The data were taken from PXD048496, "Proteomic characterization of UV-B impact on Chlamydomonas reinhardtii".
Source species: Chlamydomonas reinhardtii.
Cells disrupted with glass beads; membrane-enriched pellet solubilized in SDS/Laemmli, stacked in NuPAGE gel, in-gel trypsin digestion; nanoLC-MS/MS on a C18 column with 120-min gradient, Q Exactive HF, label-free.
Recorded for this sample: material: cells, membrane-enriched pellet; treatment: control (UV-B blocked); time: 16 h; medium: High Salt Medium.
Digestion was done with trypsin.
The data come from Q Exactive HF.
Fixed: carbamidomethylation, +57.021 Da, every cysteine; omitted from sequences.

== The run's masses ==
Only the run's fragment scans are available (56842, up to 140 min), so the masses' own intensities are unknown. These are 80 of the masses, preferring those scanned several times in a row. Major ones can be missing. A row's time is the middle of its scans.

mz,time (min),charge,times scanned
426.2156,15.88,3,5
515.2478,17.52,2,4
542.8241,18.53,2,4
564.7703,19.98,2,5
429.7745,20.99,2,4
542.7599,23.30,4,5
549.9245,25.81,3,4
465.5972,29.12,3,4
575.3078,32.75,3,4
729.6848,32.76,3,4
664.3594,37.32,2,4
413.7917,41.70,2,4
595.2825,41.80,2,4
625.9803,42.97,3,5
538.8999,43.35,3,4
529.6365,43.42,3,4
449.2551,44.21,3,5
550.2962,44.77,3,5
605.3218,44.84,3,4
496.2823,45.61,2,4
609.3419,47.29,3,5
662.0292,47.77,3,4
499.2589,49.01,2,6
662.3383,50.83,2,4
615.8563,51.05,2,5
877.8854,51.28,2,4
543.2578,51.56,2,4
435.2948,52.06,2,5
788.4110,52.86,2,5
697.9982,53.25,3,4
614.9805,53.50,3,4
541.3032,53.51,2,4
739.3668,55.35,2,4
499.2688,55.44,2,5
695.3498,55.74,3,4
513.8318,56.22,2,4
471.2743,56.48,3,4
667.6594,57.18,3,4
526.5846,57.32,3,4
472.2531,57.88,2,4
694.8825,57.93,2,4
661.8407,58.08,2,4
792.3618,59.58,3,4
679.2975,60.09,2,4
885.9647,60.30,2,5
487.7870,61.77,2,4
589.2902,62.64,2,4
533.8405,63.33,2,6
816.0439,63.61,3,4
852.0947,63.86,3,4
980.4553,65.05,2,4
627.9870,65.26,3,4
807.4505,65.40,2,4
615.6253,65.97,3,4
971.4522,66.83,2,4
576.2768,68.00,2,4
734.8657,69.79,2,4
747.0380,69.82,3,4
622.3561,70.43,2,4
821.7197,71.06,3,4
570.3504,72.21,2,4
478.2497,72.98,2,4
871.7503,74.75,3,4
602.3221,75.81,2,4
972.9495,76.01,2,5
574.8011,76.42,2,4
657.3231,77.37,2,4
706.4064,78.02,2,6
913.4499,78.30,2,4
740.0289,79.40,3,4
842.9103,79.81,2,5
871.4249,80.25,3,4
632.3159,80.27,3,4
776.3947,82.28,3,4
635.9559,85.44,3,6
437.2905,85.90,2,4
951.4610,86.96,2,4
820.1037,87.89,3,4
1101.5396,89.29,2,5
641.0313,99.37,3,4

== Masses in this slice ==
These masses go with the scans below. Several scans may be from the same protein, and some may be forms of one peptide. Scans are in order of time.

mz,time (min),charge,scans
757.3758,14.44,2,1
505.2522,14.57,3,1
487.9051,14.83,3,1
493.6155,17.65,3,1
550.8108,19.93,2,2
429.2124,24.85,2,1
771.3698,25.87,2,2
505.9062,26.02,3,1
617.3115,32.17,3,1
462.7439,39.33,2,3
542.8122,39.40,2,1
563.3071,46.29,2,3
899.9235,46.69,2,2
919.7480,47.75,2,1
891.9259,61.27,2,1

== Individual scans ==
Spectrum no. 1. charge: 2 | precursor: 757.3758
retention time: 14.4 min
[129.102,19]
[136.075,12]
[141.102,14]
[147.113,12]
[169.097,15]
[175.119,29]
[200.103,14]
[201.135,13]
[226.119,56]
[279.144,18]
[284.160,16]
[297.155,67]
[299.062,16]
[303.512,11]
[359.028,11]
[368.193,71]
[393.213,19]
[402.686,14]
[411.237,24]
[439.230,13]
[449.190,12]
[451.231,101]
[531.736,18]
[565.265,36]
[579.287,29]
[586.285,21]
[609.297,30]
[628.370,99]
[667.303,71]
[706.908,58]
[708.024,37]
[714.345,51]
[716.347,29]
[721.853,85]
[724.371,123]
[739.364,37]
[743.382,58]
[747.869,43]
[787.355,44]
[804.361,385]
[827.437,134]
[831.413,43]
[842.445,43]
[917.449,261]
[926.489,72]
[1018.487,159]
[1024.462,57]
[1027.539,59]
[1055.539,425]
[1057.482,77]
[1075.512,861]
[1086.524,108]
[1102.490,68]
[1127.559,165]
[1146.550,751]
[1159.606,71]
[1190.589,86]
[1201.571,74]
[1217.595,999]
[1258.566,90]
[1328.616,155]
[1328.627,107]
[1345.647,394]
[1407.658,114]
Candidates:
#1 APQAAGTIHTDFER	almost certain, 99%
Peaks accounted for:
141.10	a2
169.10	b2
175.12	y1
200.10	internal QA
226.12	internal PQ
279.14	b3-H2O
297.16	b3
368.19	b4
411.24	a5
439.23	b5
451.23	y3
565.27	y10-NH3 2+
579.29	b7-H2O
609.30	y11 2+
667.30	y5
721.85	y13 2+
804.36	y6
917.45	y7
1018.49	y8
1075.51	y9
1146.55	y10
1217.60	y11
1328.63	y12-NH3
1345.65	y12

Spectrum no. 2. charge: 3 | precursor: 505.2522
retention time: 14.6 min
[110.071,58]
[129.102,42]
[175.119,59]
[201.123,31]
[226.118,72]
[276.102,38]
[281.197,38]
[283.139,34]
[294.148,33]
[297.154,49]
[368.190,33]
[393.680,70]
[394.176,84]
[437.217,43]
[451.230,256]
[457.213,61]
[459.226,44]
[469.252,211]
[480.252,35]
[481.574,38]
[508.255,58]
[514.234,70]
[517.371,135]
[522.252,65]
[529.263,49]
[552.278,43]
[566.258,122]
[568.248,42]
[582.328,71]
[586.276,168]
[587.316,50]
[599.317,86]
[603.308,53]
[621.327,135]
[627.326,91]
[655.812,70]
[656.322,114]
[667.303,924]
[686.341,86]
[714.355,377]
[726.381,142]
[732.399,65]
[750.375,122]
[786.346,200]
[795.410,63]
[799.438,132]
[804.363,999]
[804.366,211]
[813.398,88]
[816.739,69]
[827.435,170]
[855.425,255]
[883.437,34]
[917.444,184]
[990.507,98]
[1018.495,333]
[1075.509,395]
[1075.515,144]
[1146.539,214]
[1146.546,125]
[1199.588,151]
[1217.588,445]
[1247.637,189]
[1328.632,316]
The same neutral mass as scan 1, at another charge and at about the same time. The peaks in common include scan 1's y3, y5, y6, y7, y8, y9, y10 and y11.
Candidates:
#1 APQAAGTIHTDFER	almost certain, 99%
Peaks accounted for:
110.07	imm(H)
175.12	y1
226.12	y3 2+
297.15	b3
368.19	b4
393.68	y6-H2O 2+
451.23	y3
459.23	y7 2+
481.57	y13 3+
566.26	y4
667.30	y5
786.35	y6-H2O
804.36	y6
917.44	y7
1018.50	y8
1075.52	y9
1146.55	y10
1199.59	y11-H2O
1217.59	y11
1328.63	y12-NH3

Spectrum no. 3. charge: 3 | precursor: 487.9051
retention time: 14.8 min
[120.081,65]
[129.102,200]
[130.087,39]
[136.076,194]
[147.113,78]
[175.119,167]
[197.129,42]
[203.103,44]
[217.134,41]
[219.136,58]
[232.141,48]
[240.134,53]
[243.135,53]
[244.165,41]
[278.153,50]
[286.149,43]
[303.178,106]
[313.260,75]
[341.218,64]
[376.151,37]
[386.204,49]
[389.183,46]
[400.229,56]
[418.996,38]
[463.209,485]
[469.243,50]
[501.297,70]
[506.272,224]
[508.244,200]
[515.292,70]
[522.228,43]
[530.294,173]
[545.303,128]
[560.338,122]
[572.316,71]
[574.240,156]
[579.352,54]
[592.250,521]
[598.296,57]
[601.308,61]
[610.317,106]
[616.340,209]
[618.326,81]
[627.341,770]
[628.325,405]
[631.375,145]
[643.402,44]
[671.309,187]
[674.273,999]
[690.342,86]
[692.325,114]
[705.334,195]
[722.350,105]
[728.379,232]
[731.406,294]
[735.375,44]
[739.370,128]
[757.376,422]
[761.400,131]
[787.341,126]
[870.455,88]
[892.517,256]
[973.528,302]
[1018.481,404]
Candidates:
#1 KEQLEELECAGR	almost certain, 99%
Peaks accounted for:
175.12	y1
232.14	y2
240.13	b2-H2O
286.15	y3-NH3
303.18	y3
386.20	b3
463.21	y4
574.24	y5-H2O
592.25	y5
610.32	b5-H2O
628.33	b5
705.33	y6
739.37	b6-H2O
757.38	b6
870.46	b7

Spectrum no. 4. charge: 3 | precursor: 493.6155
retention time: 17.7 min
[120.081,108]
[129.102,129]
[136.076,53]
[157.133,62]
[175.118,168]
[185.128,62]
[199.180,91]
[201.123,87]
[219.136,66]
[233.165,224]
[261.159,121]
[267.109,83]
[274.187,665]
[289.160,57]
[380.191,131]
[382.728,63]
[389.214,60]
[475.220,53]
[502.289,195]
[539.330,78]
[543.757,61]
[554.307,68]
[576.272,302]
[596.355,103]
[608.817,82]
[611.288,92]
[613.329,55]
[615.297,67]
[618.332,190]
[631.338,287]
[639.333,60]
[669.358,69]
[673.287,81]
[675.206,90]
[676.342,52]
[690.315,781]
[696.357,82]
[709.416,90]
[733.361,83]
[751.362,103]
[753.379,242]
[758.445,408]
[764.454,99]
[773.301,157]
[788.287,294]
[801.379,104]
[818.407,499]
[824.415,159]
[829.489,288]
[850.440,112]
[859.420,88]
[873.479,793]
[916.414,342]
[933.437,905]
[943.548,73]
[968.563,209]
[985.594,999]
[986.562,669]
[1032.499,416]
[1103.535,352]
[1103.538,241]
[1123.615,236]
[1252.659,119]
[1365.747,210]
Candidates:
#1 ILEHLNKEIDVR	almost certain, 99%
Peaks accounted for:
175.12	y1
199.18	a2
274.19	y2
380.19	internal LEH
389.21	y3
613.33	y5-H2O
631.34	y5
873.48	y7
986.56	y8
1123.62	y9
1252.66	y10
1365.75	y11

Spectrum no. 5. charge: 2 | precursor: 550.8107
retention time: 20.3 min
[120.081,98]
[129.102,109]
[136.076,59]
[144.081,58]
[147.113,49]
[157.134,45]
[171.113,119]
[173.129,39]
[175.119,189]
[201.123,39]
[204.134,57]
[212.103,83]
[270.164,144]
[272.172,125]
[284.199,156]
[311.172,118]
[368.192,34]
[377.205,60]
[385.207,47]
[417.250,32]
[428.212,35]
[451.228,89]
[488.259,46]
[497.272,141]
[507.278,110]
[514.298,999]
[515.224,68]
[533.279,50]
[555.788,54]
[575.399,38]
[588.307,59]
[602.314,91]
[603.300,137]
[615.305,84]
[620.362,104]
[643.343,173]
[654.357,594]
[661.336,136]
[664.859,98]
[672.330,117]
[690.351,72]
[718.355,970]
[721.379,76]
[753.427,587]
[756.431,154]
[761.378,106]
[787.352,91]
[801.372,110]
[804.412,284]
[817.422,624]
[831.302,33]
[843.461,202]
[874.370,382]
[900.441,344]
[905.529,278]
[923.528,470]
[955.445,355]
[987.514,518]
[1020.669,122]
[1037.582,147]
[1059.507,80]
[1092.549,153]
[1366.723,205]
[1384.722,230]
Candidates:
#1 IGLVGM[Oxidation]PNVGK	almost certain, 99%
Peaks accounted for:
129.10	y1-H2O
147.11	y1
171.11	b2
204.13	y2
284.20	b3
311.17	internal PNV
368.19	internal PNVG
417.25	y4
497.27	y5-NH3
514.30	y5
654.36	y7-CH4SO
661.34	y6
718.36	y7
753.43	y8-CH4SO
817.42	y8
923.53	y10-CH4SO

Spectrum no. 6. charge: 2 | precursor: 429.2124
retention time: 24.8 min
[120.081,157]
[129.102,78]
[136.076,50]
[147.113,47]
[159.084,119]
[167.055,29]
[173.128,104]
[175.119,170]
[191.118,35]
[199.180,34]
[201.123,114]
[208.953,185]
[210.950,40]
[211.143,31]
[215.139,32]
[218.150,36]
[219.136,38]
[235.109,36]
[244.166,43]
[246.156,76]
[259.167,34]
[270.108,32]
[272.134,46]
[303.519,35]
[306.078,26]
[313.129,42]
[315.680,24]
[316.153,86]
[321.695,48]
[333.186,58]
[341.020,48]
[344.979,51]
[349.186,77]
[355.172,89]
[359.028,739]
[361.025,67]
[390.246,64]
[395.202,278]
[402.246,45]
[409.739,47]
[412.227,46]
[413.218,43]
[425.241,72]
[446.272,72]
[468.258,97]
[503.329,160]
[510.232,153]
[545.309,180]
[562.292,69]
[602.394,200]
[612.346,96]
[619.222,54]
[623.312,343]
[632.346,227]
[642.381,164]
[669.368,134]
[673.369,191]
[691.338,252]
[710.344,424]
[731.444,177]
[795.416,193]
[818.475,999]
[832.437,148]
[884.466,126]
Candidates:
#1 FSLDYGR	almost certain, 99%
Peaks accounted for:
120.08	imm(F)
136.08	imm(Y)
175.12	y1
235.11	b2
395.20	y3
510.23	y4
623.31	y5
710.34	y6

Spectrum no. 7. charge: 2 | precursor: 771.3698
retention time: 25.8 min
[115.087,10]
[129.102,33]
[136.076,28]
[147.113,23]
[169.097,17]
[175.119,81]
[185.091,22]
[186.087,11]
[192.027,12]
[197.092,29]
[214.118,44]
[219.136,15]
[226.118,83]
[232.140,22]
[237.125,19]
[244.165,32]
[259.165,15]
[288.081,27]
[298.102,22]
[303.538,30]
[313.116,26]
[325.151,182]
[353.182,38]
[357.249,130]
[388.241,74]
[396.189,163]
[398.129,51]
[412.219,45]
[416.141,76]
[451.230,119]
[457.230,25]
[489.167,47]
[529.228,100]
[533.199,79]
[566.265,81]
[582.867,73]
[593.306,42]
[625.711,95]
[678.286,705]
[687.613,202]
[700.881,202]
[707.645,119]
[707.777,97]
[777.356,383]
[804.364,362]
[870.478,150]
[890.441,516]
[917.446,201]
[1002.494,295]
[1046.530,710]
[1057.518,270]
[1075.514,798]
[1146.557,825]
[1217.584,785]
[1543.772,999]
Relative to scan 1, this peptide measures about 27.99 Da heavier. Recurring here: that scan's y1, y3, y6, y7, y9, y10 and y11. Moved by the same mass: scan 1's b2 to 197.09, b3 to 325.15, b4 to 396.19.
Candidates:
#1 [Formyl]-APQAAGTIHTDFER	more likely than not, 80%
#2 something else	less likely, 20%
Peaks accounted for:
169.10	a2
175.12	y1
197.09	b2
226.12	internal PQ
325.15	b3
396.19	b4
451.23	y3
566.27	y4
804.36	y6
917.45	y7
1057.52	y9-H2O
1075.51	y9
1146.56	y10
1217.58	y11

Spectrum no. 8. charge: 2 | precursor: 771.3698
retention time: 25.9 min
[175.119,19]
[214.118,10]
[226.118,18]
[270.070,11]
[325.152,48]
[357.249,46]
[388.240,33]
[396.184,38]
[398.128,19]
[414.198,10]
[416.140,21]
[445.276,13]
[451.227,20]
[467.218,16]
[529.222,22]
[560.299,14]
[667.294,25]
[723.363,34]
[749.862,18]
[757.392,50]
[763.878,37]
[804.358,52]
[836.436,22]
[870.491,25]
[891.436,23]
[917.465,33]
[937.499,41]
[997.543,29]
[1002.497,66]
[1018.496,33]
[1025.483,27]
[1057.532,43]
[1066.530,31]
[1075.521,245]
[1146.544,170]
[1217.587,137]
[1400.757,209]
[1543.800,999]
Relative to scan 1, this peptide measures about 27.99 Da heavier. Recurring here: scan 1's y3, y5, y6, y7, y8, y9, y10 and y11. Shifted by that mass: scan 1's b3 to 325.15, b4 to 396.18, b5 to 467.22.
Candidates:
#1 [Formyl]-APQAAGTIHTDFER	highly likely, 85%
#2 something else	less likely, 15%
Peaks accounted for:
175.12	y1
325.15	b3
396.18	b4
451.23	y3
467.22	b5
667.29	y5
804.36	y6
917.47	y7
1018.50	y8
1075.52	y9
1146.54	y10
1217.59	y11

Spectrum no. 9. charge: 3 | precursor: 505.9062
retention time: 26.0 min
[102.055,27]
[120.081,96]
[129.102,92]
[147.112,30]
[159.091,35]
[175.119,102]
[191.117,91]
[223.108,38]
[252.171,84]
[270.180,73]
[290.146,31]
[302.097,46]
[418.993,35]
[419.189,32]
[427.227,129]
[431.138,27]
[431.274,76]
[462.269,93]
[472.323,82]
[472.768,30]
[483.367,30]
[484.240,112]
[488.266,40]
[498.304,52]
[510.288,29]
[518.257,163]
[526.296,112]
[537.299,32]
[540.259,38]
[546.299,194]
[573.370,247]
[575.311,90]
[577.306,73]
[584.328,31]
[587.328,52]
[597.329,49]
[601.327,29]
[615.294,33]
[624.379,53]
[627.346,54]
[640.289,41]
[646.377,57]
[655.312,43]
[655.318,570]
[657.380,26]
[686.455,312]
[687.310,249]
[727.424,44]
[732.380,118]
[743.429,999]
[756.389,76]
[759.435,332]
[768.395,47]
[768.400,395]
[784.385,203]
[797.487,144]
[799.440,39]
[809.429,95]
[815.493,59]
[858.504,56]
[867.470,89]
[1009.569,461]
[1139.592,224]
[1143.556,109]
Candidates:
#1 AFEDADVIHVEDR	almost certain, 99%
Peaks accounted for:
102.06	imm(E)
120.08	imm(F)
175.12	y1
191.12	a2
290.15	y2
302.10	internal DAD
419.19	y3
431.14	internal EDAD
518.26	y4
540.26	b10-H2O 2+
655.32	y5
768.40	y6
867.47	y7
Likely interfering peptide: RVQADKELTALIR/3 at m/z 504.97, with y4 472.32, y5 573.37, y6 686.46, y7 815.49

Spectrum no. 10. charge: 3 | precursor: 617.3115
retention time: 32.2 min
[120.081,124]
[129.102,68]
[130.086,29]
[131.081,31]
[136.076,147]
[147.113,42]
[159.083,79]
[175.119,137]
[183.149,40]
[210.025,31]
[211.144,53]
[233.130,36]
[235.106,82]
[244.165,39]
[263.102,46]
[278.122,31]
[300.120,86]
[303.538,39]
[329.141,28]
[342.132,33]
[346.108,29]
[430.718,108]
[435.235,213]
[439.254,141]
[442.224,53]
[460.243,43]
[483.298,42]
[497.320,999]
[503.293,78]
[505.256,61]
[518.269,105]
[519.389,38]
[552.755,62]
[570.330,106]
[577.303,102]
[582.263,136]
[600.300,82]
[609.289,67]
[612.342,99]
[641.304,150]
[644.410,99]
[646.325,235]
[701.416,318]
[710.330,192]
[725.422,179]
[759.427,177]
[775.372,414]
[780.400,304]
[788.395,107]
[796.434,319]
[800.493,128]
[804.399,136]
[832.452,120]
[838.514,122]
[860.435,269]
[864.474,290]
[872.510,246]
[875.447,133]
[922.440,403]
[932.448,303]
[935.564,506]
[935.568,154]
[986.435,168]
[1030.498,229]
Candidates:
#1 KISATSIYFEQM[Oxidation]PYR	highly likely, 90%
Peaks accounted for:
120.08	imm(F)
136.08	imm(Y)
175.12	y1
435.24	y3
483.30	b5-H2O
518.27	y4-CH4SO
570.33	b6-H2O
582.26	y4
646.33	y5-CH4SO
701.42	b7
710.33	y5
775.37	y6-CH4SO
864.47	b8
922.44	y7-CH4SO
986.44	y7

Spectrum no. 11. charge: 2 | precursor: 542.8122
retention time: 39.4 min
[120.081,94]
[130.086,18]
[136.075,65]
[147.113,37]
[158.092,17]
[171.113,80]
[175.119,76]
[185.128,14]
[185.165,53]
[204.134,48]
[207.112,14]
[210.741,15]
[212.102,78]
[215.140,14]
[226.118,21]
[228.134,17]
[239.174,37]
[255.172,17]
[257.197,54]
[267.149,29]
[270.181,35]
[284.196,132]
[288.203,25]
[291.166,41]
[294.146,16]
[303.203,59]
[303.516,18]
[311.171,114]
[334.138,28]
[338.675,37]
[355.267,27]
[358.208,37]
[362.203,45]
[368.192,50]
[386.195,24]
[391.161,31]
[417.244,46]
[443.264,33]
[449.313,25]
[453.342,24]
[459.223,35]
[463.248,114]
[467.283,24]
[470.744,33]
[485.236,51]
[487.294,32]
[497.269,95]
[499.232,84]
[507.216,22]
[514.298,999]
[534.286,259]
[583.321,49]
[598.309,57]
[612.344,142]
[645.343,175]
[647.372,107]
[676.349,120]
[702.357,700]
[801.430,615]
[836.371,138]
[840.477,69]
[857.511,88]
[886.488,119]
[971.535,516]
Against scan 5, this peptide measures about 16.00 Da lighter. The peaks in common include scan 5's b2, b3, y1, y2, y4 and y5. Shifted by that mass: that scan's y6 to 645.34, y7 to 702.36, y8 to 801.43.
Candidates:
#1 IGLVGMPNVGK	almost certain, 99%
Peaks accounted for:
130.09	y1-NH3
147.11	y1
171.11	b2
204.13	y2
212.10	internal PN
270.18	internal GLV
284.20	b3
303.20	y3
311.17	internal PNV
368.19	internal PNVG
417.24	y4
497.27	y5-NH3
514.30	y5
645.34	y6
702.36	y7
801.43	y8
971.54	y10

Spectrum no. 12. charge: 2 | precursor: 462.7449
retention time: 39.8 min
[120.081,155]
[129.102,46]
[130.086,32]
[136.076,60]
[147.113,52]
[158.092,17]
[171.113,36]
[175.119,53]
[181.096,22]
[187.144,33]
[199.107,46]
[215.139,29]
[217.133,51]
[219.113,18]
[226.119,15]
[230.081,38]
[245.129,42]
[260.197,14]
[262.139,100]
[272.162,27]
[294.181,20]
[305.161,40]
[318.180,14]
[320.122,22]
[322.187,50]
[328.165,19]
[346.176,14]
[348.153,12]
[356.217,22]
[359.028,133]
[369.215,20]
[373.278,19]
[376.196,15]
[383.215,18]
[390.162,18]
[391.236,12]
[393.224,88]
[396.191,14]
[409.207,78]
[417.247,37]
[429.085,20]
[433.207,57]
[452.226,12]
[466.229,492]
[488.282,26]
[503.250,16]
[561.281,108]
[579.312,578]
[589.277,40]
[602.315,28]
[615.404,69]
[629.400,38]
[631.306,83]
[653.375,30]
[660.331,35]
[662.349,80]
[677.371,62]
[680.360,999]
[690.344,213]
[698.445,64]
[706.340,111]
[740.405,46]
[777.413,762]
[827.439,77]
Candidates:
#1 FPTIGFDK	almost certain, 99%
Peaks accounted for:
120.08	imm(F)
129.10	y1-H2O
130.09	y1-NH3
147.11	y1
171.11	internal IG
181.10	internal PT-H2O
187.14	internal TI-CO
199.11	internal PT
215.14	internal TI
217.13	a2
245.13	b2
262.14	y2
272.16	internal TIG
318.18	a3
320.12	internal GFD
328.17	b3-H2O
346.18	b3
369.22	internal PTIG
409.21	y3
433.21	internal IGFD
466.23	y4
579.31	y5
631.31	internal PTIGFD
662.35	y6-H2O
680.36	y6
777.41	y7

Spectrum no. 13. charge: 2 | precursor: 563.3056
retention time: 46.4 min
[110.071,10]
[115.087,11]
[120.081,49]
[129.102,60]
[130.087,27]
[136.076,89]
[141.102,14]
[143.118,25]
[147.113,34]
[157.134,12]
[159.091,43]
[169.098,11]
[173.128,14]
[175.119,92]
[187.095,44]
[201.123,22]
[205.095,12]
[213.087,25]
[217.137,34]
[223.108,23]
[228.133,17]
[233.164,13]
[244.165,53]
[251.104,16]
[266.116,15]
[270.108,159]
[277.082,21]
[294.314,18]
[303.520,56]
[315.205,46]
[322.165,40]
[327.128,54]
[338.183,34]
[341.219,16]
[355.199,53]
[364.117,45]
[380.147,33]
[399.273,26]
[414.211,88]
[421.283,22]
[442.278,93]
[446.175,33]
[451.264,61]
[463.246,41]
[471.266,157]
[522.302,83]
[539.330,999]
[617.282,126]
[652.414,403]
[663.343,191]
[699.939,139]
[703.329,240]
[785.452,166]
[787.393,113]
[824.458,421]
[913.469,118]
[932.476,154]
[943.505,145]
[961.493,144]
Candidates:
#1 FGPGDLPPLGR	almost certain, 99%
Peaks accounted for:
120.08	imm(F)
175.12	y1
205.10	b2
270.11	internal PGD
327.13	internal GPGD
421.28	internal LPPL
442.28	y4
522.30	y5-NH3
539.33	y5
652.41	y6
824.46	y8

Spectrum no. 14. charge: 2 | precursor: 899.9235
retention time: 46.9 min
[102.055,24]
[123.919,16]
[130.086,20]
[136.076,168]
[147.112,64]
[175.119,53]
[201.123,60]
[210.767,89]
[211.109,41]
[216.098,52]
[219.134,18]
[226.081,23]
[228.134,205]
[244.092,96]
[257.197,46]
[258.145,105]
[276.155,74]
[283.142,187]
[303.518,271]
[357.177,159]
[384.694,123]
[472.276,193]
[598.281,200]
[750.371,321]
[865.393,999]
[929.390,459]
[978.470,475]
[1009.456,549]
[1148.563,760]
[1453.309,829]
Candidates:
#1 LNEETGLIDYDM[Oxidation]LEK	highly likely, 90%
Peaks accounted for:
102.06	imm(E)
130.09	y1-NH3
136.08	imm(Y)
147.11	y1
211.11	b2-NH3
228.13	b2
258.15	y2-H2O
276.16	y2
357.18	b3
472.28	y4-CH4SO
598.28	y10-NH3 2+
750.37	y6-CH4SO
865.39	y7-CH4SO
929.39	y7
978.47	y8-CH4SO

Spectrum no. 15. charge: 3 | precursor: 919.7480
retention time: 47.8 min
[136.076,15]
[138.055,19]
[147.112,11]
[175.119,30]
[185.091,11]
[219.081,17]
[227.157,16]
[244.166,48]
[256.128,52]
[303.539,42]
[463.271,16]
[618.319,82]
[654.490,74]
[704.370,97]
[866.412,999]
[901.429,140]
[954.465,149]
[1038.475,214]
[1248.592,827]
Candidates:
#1 GGGGGAGGGGGEELGYFQPLGDPGHDVEGR picked at isotope +1	about even, 60%
#2 something else	about even, 40%
Peaks accounted for:
136.08	imm(Y)
175.12	y1
866.41	y8
1038.48	y10
1248.59	y12

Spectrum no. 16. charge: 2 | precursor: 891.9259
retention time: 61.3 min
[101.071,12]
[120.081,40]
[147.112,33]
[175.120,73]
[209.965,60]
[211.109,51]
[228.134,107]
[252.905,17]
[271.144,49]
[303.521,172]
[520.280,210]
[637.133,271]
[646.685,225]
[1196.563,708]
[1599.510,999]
Candidates:
#1 LNEETGLIDYDMLEK	highly likely, 90%
Peaks accounted for:
147.11	y1
211.11	b2-NH3
228.13	b2
520.28	y4
1196.56	y10

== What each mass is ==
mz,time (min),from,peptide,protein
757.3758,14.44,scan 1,APQAAGTIHTDFER,Obg-like ATPase 1 (A8I495)
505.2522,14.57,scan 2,APQAAGTIHTDFER,Obg-like ATPase 1 (A8I495)
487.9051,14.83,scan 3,KEQLEELECAGR,Obg-like ATPase 1 (A8I495)
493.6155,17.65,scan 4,ILEHLNKEIDVR,Obg-like ATPase 1 (A8I495)
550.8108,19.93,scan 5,IGLVGM[Oxidation]PNVGK,Obg-like ATPase 1 (A8I495)
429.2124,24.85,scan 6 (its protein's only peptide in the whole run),FSLDYGR,VPS10 domain-containing protein (A0A2K3CTL8) (rests on one peptide)
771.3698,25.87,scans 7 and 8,[Formyl]-APQAAGTIHTDFER,Obg-like ATPase 1 (A8I495)
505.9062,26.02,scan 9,AFEDADVIHVEDR,Obg-like ATPase 1 (A8I495)
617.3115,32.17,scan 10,KISATSIYFEQM[Oxidation]PYR,shmt
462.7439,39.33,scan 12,FPTIGFDK,shmt
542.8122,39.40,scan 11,IGLVGMPNVGK,Obg-like ATPase 1 (A8I495)
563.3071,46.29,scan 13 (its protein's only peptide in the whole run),FGPGDLPPLGR,TLA1 (rests on one peptide)
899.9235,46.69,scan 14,LNEETGLIDYDM[Oxidation]LEK,shmt
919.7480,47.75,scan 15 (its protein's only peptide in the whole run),GGGGGAGGGGGEELGYFQPLGDPGHDVEGR picked at isotope +1 (uncertain),"VPS10 domain-containing protein (A0A2K3CTL8), if the peptide is right (rests on one peptide)"
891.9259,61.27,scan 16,LNEETGLIDYDMLEK,shmt

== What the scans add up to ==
- Scans 1, 2, 3, 4, 5, 8, 9 and 11: 5 peptides of Obg-like ATPase 1 (CHLRE_02g104900v5, A8I495). These scans cover residues 24-34, 125-137, 176-199 and 323-336 of its 391 residues. Scan 7 may belong here too.
- Scans 10, 12, 14 and 16: 3 peptides of Serine hydroxymethyltransferase (shmt, Q8W4V3). These scans cover residues 194-223 and 506-513 of its 520 residues.